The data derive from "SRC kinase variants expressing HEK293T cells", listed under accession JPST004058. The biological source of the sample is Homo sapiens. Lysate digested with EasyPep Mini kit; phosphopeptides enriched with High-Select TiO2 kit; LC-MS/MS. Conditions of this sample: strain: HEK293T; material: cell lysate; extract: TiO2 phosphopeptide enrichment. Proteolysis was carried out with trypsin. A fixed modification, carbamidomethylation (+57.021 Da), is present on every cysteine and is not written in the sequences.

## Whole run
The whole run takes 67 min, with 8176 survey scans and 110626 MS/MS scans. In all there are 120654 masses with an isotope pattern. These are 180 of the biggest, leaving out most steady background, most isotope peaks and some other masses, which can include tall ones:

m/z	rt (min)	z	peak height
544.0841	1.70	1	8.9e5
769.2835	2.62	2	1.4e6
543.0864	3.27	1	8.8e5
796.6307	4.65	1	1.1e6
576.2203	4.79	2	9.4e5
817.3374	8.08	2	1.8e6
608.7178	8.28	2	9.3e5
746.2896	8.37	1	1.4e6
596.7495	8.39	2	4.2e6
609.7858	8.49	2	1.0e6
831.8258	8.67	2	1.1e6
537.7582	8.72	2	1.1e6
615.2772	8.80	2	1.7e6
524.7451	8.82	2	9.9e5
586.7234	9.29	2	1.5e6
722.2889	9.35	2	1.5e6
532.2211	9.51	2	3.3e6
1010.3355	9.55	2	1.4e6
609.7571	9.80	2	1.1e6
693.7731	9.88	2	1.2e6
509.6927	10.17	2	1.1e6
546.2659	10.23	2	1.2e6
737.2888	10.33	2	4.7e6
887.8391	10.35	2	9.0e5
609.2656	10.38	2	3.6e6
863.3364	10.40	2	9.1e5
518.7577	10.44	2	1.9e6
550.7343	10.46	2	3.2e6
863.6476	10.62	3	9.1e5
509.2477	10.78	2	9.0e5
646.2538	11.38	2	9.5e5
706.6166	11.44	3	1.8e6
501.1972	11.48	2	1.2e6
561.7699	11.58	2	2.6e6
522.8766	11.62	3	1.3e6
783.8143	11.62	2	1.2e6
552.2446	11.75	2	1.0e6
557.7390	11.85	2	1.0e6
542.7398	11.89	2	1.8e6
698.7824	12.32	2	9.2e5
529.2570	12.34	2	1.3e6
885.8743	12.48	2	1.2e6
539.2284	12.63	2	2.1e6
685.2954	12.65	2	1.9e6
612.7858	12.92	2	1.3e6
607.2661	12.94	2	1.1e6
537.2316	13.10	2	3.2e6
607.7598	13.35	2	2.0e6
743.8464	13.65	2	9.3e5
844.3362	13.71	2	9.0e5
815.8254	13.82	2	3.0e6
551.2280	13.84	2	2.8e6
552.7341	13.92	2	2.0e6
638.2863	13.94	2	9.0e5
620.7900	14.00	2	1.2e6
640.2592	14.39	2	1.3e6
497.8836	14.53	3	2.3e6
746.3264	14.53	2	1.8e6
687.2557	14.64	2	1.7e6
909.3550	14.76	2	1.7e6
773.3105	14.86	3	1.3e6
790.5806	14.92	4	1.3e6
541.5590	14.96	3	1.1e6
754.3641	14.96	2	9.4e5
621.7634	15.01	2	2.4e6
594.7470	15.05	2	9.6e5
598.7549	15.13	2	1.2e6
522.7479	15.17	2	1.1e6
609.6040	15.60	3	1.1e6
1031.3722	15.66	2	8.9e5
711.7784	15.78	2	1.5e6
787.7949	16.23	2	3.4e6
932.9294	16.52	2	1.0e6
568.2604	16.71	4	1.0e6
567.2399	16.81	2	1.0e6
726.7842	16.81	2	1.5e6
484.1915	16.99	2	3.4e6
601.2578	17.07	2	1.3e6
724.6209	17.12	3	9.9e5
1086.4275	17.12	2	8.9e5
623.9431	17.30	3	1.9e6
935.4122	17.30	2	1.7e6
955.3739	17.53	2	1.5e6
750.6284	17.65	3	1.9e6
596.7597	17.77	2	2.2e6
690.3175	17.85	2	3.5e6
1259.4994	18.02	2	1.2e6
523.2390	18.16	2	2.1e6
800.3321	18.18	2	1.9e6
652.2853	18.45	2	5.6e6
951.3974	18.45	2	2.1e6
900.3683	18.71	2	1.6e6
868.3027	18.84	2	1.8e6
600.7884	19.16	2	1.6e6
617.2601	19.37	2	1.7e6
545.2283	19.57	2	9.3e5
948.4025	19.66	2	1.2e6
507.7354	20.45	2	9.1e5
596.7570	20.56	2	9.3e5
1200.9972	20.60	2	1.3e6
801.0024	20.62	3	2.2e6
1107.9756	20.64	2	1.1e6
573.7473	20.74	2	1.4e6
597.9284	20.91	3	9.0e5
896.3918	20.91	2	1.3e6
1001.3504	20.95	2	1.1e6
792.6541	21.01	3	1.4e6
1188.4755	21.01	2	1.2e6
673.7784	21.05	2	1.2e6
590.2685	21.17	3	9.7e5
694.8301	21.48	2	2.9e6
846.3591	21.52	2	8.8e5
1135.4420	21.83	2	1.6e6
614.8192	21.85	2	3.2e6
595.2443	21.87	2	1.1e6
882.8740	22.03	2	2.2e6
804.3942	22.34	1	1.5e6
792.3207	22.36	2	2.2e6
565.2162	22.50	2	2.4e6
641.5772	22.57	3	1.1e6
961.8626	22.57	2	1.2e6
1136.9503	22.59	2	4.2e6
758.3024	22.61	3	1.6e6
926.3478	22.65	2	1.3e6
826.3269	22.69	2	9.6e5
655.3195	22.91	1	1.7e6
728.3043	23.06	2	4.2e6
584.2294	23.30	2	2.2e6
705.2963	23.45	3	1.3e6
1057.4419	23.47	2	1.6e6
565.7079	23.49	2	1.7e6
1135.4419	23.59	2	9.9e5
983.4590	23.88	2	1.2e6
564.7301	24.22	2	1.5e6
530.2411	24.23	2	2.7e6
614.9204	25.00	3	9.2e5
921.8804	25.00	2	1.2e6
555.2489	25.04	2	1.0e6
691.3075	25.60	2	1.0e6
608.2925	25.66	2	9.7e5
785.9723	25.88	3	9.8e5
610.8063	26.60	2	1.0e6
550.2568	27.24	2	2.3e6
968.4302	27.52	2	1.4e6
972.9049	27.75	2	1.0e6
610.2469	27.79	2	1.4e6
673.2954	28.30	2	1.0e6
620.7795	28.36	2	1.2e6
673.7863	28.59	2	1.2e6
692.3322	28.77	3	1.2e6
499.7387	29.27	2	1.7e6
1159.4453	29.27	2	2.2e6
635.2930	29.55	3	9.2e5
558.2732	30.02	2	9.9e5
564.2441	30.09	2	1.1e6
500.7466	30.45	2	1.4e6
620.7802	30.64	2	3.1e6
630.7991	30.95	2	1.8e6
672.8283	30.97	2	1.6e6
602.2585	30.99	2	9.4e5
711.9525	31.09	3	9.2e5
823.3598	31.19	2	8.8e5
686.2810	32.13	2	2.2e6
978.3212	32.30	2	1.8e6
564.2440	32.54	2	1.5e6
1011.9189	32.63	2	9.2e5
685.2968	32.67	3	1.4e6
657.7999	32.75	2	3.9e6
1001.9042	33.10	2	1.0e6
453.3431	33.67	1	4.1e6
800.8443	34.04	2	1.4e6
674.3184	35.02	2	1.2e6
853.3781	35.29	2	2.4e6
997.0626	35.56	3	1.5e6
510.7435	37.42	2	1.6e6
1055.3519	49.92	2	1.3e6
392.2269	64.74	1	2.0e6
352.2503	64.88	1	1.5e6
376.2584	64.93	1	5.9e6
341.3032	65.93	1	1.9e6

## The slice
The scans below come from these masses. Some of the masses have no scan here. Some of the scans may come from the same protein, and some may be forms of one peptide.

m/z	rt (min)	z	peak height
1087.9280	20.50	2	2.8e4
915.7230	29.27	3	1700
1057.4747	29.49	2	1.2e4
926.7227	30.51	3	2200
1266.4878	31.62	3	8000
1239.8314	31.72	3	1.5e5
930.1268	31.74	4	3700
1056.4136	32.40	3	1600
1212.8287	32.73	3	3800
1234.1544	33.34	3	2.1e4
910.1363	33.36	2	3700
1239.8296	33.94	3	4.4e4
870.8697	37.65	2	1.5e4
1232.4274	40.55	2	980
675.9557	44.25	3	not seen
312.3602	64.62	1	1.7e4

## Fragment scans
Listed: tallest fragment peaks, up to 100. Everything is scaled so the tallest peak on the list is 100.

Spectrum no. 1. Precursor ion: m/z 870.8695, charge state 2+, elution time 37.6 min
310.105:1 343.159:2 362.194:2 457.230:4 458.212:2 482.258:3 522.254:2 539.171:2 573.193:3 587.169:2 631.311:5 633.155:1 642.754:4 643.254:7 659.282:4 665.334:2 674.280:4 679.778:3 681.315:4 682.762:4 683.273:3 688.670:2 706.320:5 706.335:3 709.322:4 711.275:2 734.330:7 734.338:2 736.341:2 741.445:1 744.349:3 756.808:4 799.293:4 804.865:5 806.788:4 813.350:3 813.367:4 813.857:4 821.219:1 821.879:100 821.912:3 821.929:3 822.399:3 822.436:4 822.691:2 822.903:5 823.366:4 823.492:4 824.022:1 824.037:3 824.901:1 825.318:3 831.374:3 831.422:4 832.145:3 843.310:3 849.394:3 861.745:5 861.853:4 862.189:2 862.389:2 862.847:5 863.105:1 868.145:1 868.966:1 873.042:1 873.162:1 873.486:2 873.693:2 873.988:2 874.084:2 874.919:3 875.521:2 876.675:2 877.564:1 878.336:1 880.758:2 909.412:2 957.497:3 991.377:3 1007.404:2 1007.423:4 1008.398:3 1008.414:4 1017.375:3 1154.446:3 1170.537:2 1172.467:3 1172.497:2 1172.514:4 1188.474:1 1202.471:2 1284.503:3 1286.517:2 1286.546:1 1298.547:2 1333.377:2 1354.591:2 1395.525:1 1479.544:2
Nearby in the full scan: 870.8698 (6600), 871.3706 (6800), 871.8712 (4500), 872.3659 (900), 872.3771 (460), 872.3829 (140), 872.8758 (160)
Ion assignments: internal VEN 343.159 | b(4) 457.230 | y(5) 573.193 | y(6)-H3PO4 631.311 | y(10) 2+ 642.754 | a(6) 706.335 | y(6)-H2O 711.275 | b(6) 734.338 | y(12) 2+ 756.808 | y(13) 2+ 813.350 | y(13) 2+ isotope 813.857 | precursor-H3PO4 2+ 821.879 | y(7)-NH3 843.310 | precursor-H2O 2+ 861.853 | y(8)-H3PO4 909.412 | y(8) 1007.404 | y(10) 1284.503 | y(11)-H2O 1395.525
Best hit: DIVENYFMRDS(ph)GSK
How sure: low, 45%
Could also be: DIVENYFMRDSGS(ph)K - low, 40%
Source protein: Transcription intermediary factor 1-beta (TRIM28, Q13263)

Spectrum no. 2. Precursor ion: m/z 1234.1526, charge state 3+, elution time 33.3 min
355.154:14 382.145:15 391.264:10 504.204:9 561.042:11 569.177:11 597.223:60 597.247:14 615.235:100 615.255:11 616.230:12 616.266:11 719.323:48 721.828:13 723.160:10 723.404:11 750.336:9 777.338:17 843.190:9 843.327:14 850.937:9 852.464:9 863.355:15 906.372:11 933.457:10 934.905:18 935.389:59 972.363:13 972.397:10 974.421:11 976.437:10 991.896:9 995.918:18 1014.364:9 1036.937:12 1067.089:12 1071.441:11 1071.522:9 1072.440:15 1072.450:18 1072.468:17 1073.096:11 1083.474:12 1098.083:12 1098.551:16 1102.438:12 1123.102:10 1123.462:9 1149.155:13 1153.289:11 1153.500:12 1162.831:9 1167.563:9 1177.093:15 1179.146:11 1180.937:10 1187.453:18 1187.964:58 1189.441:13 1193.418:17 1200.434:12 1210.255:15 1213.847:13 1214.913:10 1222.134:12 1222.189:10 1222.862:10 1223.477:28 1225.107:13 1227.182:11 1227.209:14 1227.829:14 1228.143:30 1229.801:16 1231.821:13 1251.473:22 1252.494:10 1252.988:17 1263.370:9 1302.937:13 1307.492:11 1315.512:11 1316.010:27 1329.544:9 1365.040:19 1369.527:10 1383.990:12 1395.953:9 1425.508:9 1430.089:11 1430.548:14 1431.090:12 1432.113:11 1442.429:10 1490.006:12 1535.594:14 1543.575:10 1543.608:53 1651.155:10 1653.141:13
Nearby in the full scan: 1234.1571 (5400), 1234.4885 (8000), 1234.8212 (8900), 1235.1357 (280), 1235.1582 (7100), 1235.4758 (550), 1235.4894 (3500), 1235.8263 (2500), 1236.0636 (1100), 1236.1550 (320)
Ion assignments: b(7)-H2O 597.223 | b(7) 615.235 | y(13) 2+ 719.323 | y(7) 723.404 | b(9) 843.327 | y(8) 852.464 | y(17) 2+ 906.372 | y(18) 2+ 934.905 | b(10) 972.363 | y(20) 2+ 1036.937 | b(11) 1071.441 | b(11) isotope 1072.440 | precursor-H2O 3+ 1228.143 | y(23) 2+ 1251.473 | y(24) 2+ 1315.512 | y(24) 2+ isotope 1316.010 | y(25) 2+ 1365.040 | y(28) 2+ 1543.608 | y(30) 2+ 1651.155
Best hit: (pyro)-QGSGSSQPMEVQEGY(ph)GFGSGDDPY(ph)SSAEPHVSGVK
How sure: fairly high, 90%
Could also be: none
Source protein: Transcription intermediary factor 1-beta (TRIM28, Q13263)

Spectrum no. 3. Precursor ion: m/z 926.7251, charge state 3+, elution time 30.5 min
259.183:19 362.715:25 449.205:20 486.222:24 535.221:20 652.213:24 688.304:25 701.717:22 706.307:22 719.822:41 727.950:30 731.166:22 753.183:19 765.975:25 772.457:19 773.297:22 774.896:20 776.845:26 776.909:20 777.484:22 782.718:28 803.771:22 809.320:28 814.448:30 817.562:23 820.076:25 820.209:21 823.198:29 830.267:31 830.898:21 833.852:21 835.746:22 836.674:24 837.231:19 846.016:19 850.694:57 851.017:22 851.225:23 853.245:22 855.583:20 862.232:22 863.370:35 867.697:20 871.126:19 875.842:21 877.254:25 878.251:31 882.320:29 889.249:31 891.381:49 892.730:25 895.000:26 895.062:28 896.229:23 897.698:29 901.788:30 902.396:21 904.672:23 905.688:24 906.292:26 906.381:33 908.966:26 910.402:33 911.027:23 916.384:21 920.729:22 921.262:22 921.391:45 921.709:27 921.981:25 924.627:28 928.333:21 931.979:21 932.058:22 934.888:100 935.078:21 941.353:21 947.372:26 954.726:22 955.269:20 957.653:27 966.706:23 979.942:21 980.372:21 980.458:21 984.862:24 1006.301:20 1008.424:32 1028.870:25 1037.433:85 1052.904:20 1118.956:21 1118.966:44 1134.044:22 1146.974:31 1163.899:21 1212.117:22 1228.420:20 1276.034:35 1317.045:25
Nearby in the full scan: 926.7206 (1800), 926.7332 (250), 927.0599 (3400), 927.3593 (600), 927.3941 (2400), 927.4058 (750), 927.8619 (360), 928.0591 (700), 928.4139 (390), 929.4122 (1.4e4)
Ion assignments: b(4) 486.222 | b(6)-H2O 688.304 | b(6) 706.307 | y(14) 2+ 776.845 | y(24) 3+ 850.694 | y(17) 2+ 906.381 | b(8) 910.402 | precursor-H2O 3+ 920.729 | y(18) 2+ 934.888 | y(19) 2+ 1008.424 | b(10)-NH3 1037.433 | y(22) 2+ 1146.974
Best hit: EVQEGYGFGSGDDPY(ph)SSAEPHVSGVK
How sure: low, 40%
Could also be: none
Source protein: Transcription intermediary factor 1-beta (TRIM28, Q13263), if the peptide is right

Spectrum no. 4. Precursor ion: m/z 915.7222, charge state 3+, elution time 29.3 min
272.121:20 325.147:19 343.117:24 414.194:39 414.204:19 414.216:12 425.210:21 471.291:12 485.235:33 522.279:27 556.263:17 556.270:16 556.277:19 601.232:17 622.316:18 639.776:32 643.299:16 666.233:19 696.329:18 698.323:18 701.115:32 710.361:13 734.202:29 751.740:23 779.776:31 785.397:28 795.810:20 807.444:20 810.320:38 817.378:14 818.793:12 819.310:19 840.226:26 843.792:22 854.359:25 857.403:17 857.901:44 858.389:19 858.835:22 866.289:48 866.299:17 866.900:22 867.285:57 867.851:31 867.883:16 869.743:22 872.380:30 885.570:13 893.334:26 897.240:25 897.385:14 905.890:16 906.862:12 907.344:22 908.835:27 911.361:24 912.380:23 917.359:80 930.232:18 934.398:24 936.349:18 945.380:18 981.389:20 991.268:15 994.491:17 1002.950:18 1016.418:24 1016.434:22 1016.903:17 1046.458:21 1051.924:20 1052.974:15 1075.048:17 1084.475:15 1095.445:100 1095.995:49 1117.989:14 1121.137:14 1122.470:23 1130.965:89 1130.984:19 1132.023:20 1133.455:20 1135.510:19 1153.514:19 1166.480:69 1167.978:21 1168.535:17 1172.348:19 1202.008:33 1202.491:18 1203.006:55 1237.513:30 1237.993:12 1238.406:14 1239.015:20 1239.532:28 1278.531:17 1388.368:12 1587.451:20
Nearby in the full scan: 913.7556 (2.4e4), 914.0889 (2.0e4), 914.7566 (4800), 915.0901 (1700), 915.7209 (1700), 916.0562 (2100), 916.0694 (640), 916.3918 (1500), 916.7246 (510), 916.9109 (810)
Ion assignments: b(3) 272.121 | b(4)-H2O 325.147 | b(5) 414.194 | b(6) 485.235 | b(7) 556.270 | y(13) 2+ 639.776 | b(8) 643.299 | b(9)-H2O 696.329 | y(29) 3+ 854.359 | y(20) 2+ 945.380 | y(23)-H3PO4 2+ 1002.950 | y(22) 2+ 1016.418 | y(24)-H3PO4 2+ 1046.458 | y(23) 2+ 1051.924 | y(24) 2+ 1095.445 | y(25)-NH3 2+ 1122.470 | y(25) 2+ 1130.965 | y(26) 2+ 1166.480 | y(27) 2+ 1202.008 | y(28) 2+ 1237.513 | y(13) 1278.531
Best hit: (ac)-AASAAAASAAAASAASGS(ph)PGPGEGS(ph)AGGEKR
How sure: medium, 70%
Could also be: (ac)-AASAAAASAAAASAAS(ph)GSPGPGEGS(ph)AGGEKR - very low, 15%; (ac)-AASAAAASAAAAS(ph)AASGSPGPGEGS(ph)AGGEKR - very low, 5%
Source protein: Transcription intermediary factor 1-beta (TRIM28, Q13263)

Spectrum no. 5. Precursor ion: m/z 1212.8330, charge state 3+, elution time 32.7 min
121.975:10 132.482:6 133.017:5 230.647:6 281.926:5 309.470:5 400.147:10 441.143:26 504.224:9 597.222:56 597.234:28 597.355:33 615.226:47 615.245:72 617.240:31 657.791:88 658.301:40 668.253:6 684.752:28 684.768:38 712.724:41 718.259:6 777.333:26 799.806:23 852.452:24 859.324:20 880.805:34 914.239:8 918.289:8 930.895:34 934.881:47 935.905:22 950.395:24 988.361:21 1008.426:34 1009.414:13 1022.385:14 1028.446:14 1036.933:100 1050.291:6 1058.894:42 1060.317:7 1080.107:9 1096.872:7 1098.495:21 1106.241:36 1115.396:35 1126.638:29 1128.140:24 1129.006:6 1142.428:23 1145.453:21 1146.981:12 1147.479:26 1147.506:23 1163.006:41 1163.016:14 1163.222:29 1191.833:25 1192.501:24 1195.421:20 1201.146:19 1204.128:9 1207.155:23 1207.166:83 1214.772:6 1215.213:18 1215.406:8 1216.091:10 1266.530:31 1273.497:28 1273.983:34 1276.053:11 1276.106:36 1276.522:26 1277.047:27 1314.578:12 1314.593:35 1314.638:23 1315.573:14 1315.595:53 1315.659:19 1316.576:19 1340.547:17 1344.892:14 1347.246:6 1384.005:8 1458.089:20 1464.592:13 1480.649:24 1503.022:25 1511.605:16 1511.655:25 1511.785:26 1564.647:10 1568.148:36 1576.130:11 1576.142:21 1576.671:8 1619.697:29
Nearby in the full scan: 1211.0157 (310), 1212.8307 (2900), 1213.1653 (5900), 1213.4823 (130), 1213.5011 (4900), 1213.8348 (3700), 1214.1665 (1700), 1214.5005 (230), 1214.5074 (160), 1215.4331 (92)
Relative to scan 2, this peptide measures about 63.96 Da lighter. Shared peaks include scan 2's b(7), y(8) and y(20) 2+. Shifted by that mass, divided by the ion's charge: scan 2's y(28) 2+ to 1511.605.
Ion assignments: b(5) 400.147 | b(7)-H2O 597.222 | b(7) 615.245 | y(8) 852.452 | b(9) 859.324 | y(18) 2+ 934.881 | b(10) 988.361 | y(19) 2+ 1008.426 | y(20) 2+ 1036.933 | y(22) 2+ 1146.981 | y(22) 2+ isotope 1147.479 | precursor-NH3 3+ 1207.155 | y(24)-H2O 2+ 1266.530 | y(28) 2+ 1511.605 | b(15) 1564.647
Best hit: (pyro)-QGSGSSQPM(ox)EVQEGYGFGSGDDPY(ph)SSAEPHVSGVK
How sure: fairly high, 90%
Could also be: none
Source protein: Transcription intermediary factor 1-beta (TRIM28, Q13263)

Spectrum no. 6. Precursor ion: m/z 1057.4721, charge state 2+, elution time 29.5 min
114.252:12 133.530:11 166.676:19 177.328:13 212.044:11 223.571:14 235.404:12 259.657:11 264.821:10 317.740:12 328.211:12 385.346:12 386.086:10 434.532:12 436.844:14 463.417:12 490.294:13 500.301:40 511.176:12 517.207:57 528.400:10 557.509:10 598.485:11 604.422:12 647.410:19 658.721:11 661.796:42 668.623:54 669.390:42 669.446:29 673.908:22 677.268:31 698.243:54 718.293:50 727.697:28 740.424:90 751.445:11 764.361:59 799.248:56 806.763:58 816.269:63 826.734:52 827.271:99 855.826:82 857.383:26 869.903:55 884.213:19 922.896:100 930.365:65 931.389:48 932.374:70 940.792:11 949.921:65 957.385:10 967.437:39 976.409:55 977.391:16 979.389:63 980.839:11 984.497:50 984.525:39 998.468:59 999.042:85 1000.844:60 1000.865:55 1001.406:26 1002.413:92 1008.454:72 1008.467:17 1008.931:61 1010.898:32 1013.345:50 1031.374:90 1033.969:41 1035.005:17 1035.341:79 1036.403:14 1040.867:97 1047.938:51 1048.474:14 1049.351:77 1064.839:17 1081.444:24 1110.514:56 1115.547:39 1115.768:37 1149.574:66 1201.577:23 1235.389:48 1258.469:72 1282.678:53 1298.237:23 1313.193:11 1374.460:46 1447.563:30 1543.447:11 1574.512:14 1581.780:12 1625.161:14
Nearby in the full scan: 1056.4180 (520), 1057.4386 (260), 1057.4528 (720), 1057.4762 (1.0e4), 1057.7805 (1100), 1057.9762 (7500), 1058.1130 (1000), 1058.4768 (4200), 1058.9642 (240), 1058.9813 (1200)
Ion assignments: b(7) 669.390 | y(6) 718.293 | b(8) 740.424 | y(17) 2+ 922.896 | y(8) 930.365 | b(10) 984.497 | y(9) 1001.406 | precursor-H2O 2+ 1048.474
Best hit: VAVQAISADEEAPDY(ph)GSGVR
How sure: fairly high, 90%
Could also be: none
Source protein: Kinesin-like protein KIF1A (KIF1A, Q12756)

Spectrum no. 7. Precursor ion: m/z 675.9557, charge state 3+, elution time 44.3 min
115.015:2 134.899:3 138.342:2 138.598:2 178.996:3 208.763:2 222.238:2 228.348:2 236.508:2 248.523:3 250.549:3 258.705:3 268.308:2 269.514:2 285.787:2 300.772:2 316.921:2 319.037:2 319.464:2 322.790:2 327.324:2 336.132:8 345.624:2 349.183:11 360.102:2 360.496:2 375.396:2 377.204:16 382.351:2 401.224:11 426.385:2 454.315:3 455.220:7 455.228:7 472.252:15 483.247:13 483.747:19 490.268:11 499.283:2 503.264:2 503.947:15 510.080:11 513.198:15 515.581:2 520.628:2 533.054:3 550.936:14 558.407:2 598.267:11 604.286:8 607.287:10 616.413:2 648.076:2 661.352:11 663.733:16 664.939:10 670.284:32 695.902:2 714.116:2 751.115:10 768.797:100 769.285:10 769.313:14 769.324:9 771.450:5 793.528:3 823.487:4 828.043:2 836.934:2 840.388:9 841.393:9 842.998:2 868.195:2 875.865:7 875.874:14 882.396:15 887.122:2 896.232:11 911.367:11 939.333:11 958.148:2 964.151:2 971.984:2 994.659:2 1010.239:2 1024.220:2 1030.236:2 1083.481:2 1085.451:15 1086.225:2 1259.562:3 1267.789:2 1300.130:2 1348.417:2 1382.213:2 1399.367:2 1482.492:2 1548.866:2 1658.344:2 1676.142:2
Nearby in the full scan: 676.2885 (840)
Ion assignments: a(3) 349.183 | b(4)-H2O 472.252 | y(4) 483.247 | b(4) 490.268 | y(5) 598.267 | y(9) 2+ 663.733 | precursor-NH3 3+ 670.284 | y(11) 2+ 768.797 | y(7) 840.388 | y(7) isotope 841.393 | y(13) 2+ 875.865 | internal PLY(ph)Y(ph)IE 939.333
Best hit: FQTIPLY(ph)Y(ph)IEDHNGR
How sure: fairly high, 90%
Could also be: none
Source protein: Ribosome biogenesis protein BMS1 homolog (BMS1, Q14692)

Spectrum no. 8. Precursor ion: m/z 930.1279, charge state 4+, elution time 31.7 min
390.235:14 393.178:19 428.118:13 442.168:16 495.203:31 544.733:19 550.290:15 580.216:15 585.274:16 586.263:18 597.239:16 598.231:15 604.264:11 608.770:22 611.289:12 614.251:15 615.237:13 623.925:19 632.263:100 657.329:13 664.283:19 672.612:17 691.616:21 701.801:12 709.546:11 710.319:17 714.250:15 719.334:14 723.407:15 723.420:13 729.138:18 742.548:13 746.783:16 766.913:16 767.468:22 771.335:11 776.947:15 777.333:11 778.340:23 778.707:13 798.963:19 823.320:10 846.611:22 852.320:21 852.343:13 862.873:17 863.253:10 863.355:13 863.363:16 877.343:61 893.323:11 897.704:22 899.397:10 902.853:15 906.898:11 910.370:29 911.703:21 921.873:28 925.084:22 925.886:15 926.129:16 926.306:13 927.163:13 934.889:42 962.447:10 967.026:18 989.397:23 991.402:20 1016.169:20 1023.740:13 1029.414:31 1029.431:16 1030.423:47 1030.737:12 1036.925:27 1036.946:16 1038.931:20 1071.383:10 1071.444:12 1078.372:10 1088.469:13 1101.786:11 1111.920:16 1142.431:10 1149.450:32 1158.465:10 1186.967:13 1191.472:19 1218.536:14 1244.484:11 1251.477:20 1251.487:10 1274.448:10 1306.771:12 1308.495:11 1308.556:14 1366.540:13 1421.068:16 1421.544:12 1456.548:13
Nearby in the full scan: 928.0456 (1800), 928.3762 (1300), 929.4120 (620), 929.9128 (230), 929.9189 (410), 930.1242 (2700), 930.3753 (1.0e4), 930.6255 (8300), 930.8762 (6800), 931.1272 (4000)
Against scan 2, the neutral mass is about 17.05 Da heavier. The peaks in common include scan 2's y(7), y(13) 2+, y(18) 2+, y(20) 2+ and y(23) 2+. Shifted by that mass: scan 2's b(10) to 989.397, b(11) to 1088.469.
Ion assignments: y(4) 390.235 | internal PMEVQ 585.274 | b(7)-H2O 614.251 | b(7)-NH3 615.237 | b(7) 632.263 | y(19) 3+ 672.612 | y(20) 3+ 691.616 | y(13)-H2O 2+ 710.319 | y(13) 2+ 719.334 | y(7) 723.420 | y(16) 2+ 862.873 | y(24) 3+ 877.343 | y(25) 3+ 910.370 | y(18)-H2O 2+ 925.886 | y(18) 2+ 934.889 | b(10) 989.397 | y(28) 3+ 1029.414 | y(20) 2+ 1036.925 | b(11)-NH3 1071.444 | b(11) 1088.469 | y(21)-H2O 2+ 1149.450 | y(21) 2+ 1158.465 | y(22) 2+ 1186.967 | y(23) 2+ 1251.477 | y(26)-NH3 2+ 1421.068
Best hit: QGSGSSQPMEVQEGY(ph)GFGSGDDPY(ph)SSAEPHVSGVK
How sure: fairly high, 90%
Could also be: none
Source protein: Transcription intermediary factor 1-beta (TRIM28, Q13263)

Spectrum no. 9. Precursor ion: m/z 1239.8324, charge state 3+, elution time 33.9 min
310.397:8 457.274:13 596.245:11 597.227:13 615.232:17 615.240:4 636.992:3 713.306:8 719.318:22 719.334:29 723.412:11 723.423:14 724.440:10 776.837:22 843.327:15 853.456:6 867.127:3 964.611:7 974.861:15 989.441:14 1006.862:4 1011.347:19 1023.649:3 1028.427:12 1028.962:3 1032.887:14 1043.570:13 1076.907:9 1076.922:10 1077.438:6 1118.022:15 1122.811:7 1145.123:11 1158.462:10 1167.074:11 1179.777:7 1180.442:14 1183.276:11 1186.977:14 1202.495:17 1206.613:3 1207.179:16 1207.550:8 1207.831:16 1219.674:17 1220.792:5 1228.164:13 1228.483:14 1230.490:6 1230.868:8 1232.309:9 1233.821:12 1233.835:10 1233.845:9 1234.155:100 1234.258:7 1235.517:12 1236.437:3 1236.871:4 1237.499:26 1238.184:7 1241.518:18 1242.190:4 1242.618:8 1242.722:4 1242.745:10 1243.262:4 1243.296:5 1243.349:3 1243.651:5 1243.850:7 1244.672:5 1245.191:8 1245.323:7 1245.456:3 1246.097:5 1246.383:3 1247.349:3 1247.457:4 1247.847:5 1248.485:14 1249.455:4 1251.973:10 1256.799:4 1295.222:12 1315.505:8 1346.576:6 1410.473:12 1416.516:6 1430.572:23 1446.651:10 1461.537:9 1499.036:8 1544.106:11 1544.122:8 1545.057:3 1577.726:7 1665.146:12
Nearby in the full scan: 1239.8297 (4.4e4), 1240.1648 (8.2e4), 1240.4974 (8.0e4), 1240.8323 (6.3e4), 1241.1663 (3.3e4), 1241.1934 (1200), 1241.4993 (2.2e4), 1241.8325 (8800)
Ion assignments: b(7)-NH3 615.240 | y(13) 2+ 719.318 | y(7) 723.412 | y(14) 2+ 776.837 | b(9)-NH3 843.327 | y(18) 2+ 974.861 | y(20) 2+ 1076.922 | y(21) 2+ 1158.462 | y(22) 2+ 1186.977 | y(23)-H3PO4 2+ 1202.495 | precursor-H3PO4 3+ 1207.179 | precursor-H2O 3+ 1233.821 | precursor-NH3 3+ 1234.155 | y(24) 2+ 1315.505
Best hit: QGSGSSQPMEVQEGYGFGS(ph)GDDPY(ph)SSAEPHVSGVK
How sure: very low, 35%
Could also be: QGSGSSQPMEVQEGY(ph)GFGSGDDPY(ph)SSAEPHVSGVK - very low, 25%; QGSGSSQPMEVQEGYGFGS(ph)GDDPYSS(ph)AEPHVSGVK - very low, 10%; QGSGSSQPMEVQEGYGFGS(ph)GDDPYS(ph)SAEPHVSGVK - very low, 10%
Source protein: Transcription intermediary factor 1-beta (TRIM28, Q13263), if the peptide is right

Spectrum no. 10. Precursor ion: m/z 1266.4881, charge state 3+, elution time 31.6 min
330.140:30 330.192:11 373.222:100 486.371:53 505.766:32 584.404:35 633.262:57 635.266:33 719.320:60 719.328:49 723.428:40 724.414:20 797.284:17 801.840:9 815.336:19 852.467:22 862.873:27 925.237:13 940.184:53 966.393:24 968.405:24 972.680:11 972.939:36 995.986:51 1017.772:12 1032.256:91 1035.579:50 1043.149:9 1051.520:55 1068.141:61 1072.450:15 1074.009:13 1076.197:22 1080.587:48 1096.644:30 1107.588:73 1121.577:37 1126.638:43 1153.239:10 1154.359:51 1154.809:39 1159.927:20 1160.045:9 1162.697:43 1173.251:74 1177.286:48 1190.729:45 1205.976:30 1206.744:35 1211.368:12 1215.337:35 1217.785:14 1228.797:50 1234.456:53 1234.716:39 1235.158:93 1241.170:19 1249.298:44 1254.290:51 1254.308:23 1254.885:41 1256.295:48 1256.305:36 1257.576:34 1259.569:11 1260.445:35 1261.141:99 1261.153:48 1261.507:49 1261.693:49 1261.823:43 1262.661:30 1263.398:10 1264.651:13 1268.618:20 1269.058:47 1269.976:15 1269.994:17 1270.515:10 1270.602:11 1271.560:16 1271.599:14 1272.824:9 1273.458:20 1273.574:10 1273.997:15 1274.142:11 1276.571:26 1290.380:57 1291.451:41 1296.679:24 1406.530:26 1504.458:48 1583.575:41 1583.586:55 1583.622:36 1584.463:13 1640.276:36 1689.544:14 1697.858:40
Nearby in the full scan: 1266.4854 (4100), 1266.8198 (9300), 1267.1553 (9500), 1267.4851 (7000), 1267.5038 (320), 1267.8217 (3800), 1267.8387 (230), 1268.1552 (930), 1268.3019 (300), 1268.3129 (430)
Ion assignments: none made
Best hit: no reliable match

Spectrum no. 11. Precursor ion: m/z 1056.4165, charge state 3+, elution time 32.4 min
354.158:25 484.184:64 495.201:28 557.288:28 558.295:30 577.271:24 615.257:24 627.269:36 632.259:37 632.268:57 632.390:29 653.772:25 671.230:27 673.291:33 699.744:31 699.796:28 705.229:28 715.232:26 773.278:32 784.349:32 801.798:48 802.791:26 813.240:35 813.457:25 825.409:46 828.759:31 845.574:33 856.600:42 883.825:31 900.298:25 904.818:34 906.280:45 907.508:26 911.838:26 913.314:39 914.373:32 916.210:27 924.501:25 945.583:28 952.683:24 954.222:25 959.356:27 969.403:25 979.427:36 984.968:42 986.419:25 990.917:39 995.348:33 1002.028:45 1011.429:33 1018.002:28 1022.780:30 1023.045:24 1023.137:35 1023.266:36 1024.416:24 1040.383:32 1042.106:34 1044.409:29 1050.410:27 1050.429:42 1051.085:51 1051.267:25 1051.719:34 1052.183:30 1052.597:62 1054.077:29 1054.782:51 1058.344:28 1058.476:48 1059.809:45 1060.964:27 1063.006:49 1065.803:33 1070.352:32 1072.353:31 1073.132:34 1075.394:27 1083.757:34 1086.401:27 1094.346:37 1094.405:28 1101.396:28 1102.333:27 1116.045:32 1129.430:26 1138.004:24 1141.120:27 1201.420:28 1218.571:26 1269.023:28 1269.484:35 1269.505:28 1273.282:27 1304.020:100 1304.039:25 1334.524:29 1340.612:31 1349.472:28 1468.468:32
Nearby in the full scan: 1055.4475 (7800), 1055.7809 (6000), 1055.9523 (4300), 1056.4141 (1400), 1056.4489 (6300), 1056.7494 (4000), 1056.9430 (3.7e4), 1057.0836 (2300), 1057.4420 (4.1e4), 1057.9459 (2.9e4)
Ion assignments: y(8) 2+ 484.184 | y(6) 627.269 | b(7) 632.259 | y(12) 2+ 671.230 | y(13) 2+ 699.744 | y(14) 2+ 773.278 | y(15) 2+ 801.798 | y(17) 2+ 911.838 | y(19) 2+ 1040.383 | precursor-H2O 3+ 1050.410
Best hit: QGSGSSQPMEVQEGYGFGSGDDPY(ph)SSAEPH
How sure: medium, 70%
Could also be: none
Source protein: Transcription intermediary factor 1-beta (TRIM28, Q13263), if the peptide is right

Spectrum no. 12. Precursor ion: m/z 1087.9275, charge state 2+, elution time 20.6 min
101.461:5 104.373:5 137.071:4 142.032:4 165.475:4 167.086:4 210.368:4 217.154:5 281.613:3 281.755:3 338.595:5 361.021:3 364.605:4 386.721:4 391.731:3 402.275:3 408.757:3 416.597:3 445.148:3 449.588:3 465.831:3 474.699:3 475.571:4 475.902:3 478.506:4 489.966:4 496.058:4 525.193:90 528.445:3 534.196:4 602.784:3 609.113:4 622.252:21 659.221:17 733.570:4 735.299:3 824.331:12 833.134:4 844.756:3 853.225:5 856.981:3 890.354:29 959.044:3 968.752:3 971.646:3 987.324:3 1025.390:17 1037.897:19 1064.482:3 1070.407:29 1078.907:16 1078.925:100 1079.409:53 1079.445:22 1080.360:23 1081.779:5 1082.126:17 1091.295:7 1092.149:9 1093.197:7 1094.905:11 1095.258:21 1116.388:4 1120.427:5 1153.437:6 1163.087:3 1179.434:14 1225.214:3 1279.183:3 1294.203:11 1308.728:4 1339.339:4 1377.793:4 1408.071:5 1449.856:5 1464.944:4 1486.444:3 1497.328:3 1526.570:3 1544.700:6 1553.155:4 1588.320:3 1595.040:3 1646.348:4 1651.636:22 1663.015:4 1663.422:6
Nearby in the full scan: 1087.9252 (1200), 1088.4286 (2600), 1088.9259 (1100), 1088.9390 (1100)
Ion assignments: b(4) 525.193 | b(5) 622.252 | b(7) 824.331 | y(15) 2+ 890.354 | precursor-H2O 2+ 1078.925 | precursor-NH3 2+ 1079.409 | b(10)-H2O 1153.437
Best hit: EHEEPTTSEMAEETYS(ph)PK
How sure: low, 40%
Could also be: EHEEPTTSEMAEET(ph)YSPK - very low, 5%; EHEEPTTSEMAEETY(ph)SPK - very low, 5%
Source protein: Insulin-like growth factor-binding protein 5 (IGFBP5, P24593), if the peptide is right

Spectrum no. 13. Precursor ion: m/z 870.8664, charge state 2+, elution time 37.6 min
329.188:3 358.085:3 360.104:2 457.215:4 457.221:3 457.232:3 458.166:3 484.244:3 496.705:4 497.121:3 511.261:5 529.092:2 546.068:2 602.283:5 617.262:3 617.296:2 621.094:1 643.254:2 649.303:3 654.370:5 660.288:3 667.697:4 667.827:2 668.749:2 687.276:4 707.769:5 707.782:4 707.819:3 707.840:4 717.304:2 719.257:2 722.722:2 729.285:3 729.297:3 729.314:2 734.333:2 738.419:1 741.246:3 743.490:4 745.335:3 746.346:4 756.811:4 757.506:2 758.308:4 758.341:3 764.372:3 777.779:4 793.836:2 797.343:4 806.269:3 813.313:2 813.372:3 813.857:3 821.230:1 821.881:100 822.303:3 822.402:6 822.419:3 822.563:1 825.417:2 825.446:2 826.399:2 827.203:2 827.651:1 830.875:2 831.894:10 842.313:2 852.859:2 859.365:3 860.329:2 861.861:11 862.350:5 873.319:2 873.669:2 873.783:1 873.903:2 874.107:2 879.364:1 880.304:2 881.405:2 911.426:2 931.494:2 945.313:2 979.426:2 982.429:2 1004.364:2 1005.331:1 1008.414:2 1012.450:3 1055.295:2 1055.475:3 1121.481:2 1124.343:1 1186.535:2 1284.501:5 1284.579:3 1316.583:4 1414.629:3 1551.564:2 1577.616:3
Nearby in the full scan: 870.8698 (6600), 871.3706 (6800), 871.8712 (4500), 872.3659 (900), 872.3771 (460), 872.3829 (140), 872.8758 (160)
Ion assignments: b(4) 457.232 | y(4) 458.166 | y(12)-H3PO4 2+ 707.819 | b(6)-NH3 717.304 | y(6) 729.297 | b(6) 734.333 | y(12) 2+ 756.811 | y(13)-H3PO4 2+ 764.372 | precursor-H3PO4 2+ 821.881 | y(7)-H2O 842.313 | y(7) 860.329 | precursor-H2O 2+ 861.861 | precursor-NH3 2+ 862.350 | b(7) 881.405 | b(8) 1012.450 | y(10)-H3PO4 1186.535 | y(10) 1284.501 | y(12)-H3PO4 1414.629 | b(13)-NH3 1577.616
Best hit: DIVENYFMRDS(ph)GSK
How sure: low, 50%
Could also be: DIVENYFMRDSGS(ph)K - low, 45%
Source protein: Transcription intermediary factor 1-beta (TRIM28, Q13263)

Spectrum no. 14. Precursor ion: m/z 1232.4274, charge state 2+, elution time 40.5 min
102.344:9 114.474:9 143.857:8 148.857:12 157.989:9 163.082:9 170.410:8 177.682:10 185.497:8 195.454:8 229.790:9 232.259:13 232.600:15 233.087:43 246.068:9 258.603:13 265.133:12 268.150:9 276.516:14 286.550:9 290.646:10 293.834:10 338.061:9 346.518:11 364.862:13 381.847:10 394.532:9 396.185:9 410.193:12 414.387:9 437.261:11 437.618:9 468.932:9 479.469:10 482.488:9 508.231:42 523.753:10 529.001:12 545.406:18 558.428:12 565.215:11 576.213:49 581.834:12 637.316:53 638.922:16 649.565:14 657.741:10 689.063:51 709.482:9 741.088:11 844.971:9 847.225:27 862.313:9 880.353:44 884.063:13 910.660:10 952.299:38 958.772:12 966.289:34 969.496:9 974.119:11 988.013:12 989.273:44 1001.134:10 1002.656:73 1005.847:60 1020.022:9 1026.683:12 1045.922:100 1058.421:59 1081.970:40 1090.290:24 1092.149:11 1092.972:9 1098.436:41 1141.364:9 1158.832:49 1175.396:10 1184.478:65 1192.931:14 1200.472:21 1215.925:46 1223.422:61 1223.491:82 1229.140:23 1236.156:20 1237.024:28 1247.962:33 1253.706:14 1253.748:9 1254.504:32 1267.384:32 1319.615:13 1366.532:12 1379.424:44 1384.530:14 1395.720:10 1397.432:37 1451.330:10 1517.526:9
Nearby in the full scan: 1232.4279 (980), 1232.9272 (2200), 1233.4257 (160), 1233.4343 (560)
Ion assignments: b(5)-H2O 576.213 | y(5) 637.316 | y(6) 880.353 | b(7) 966.289 | precursor-H2O 2+ 1223.422 | y(10) 1254.504 | b(10) 1267.384 | y(11)-NH3 1366.532
Best hit: EMFDAEY(ph)DEGESTY(ph)FDDLK
How sure: fairly high, 90%
Could also be: none
Source protein: Ribosome biogenesis protein BMS1 homolog (BMS1, Q14692)

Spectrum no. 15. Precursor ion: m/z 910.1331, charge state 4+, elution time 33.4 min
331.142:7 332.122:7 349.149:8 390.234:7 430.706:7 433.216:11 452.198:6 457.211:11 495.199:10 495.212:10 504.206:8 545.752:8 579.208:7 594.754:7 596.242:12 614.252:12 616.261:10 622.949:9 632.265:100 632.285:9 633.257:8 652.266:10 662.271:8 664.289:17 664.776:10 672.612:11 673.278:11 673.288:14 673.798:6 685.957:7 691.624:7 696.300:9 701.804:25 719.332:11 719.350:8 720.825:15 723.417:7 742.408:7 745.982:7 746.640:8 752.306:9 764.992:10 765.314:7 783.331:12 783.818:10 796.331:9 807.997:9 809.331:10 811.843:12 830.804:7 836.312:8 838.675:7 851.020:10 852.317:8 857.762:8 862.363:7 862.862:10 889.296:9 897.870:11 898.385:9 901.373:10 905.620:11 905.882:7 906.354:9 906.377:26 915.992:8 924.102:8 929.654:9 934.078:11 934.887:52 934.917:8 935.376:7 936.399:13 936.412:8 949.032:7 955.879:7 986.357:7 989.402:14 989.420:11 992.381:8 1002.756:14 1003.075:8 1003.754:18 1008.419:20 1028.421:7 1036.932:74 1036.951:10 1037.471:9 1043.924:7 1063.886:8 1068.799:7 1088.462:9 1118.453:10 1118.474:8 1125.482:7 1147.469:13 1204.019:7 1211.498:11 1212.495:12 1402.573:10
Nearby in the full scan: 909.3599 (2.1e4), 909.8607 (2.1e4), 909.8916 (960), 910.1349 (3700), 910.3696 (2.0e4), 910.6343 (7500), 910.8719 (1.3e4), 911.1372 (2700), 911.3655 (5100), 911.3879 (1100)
Against scan 8, the neutral mass is about 79.98 Da lighter. Shared peaks include scan 8's y(4), y(7), y(13) 2+, y(16) 2+, y(18) 2+, y(19) 3+, y(20) 2+ and y(20) 3+. Moved by the same mass, divided by the ion's charge: scan 8's y(21) 2+ to 1118.474, y(23) 2+ to 1211.498, y(28) 3+ to 1002.756.
Ion assignments: internal GFGS 349.149 | y(4) 390.234 | internal PMEV 457.211 | b(6) 504.206 | b(7)-H2O 614.252 | b(7) 632.265 | y(12)-NH3 2+ 662.271 | y(19) 3+ 672.612 | y(20) 3+ 691.624 | y(13) 2+ 719.332 | y(7) 723.417 | y(21) 3+ 745.982 | y(22) 3+ 764.992 | y(23) 3+ 807.997 | y(16) 2+ 862.862 | y(17)-NH3 2+ 897.870 | precursor-H2O 4+ 905.620 | precursor-NH3 4+ 905.882 | y(17) 2+ 906.377 | y(18) 2+ 934.887 | b(10) 989.402 | y(28) 3+ 1002.756 | y(19) 2+ 1008.419 | y(20)-NH3 2+ 1028.421 | y(20) 2+ 1036.932 | b(11) 1088.462 | y(21) 2+ 1118.474 | y(23) 2+ 1211.498 | b(14) 1402.573
Best hit: QGSGSSQPMEVQEGYGFGSGDDPY(ph)SSAEPHVSGVK
How sure: fairly high, 90%
Could also be: none
Source protein: Transcription intermediary factor 1-beta (TRIM28, Q13263)

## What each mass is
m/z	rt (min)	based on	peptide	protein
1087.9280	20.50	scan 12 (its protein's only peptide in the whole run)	EHEEPTTSEMAEETYS(ph)PK (only a guess)	IGFBP5, if the peptide is right (rests on one peptide)
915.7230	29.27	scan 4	(ac)-AASAAAASAAAASAASGS(ph)PGPGEGS(ph)AGGEKR (site uncertain)	TRIM28
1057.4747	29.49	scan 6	VAVQAISADEEAPDY(ph)GSGVR	KIF1A
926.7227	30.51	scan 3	EVQEGYGFGSGDDPY(ph)SSAEPHVSGVK (only a guess)	TRIM28, if the peptide is right
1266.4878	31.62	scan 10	not assigned	-
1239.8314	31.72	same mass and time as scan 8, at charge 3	QGSGSSQPMEVQEGY(ph)GFGSGDDPY(ph)SSAEPHVSGVK	TRIM28
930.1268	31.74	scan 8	QGSGSSQPMEVQEGY(ph)GFGSGDDPY(ph)SSAEPHVSGVK	TRIM28
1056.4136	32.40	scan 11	QGSGSSQPMEVQEGYGFGSGDDPY(ph)SSAEPH (uncertain)	TRIM28, if the peptide is right
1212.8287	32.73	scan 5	(pyro)-QGSGSSQPM(ox)EVQEGYGFGSGDDPY(ph)SSAEPHVSGVK	TRIM28
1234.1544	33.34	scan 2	(pyro)-QGSGSSQPMEVQEGY(ph)GFGSGDDPY(ph)SSAEPHVSGVK	TRIM28
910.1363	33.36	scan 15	QGSGSSQPMEVQEGYGFGSGDDPY(ph)SSAEPHVSGVK	TRIM28
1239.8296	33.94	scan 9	QGSGSSQPMEVQEGYGFGS(ph)GDDPY(ph)SSAEPHVSGVK (only a guess)	TRIM28, if the peptide is right
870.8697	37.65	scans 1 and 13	DIVENYFMRDS(ph)GSK (site uncertain)	TRIM28
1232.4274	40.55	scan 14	EMFDAEY(ph)DEGESTY(ph)FDDLK	BMS1
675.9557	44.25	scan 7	FQTIPLY(ph)Y(ph)IEDHNGR	BMS1
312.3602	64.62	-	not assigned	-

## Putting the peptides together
- Scans 1, 2, 4, 5, 8, 13 and 15: 3 peptides of Transcription intermediary factor 1-beta (TRIM28, Q13263). These scans cover residues 2-32, 128-141 and 435-469 of its 835 residues. Scans 3, 9 and 11 may belong here too.
- Scans 7 and 14: 2 peptides of Ribosome biogenesis protein BMS1 homolog (BMS1, Q14692). These scans cover residues 834-852 and 951-965 of its 1282 residues.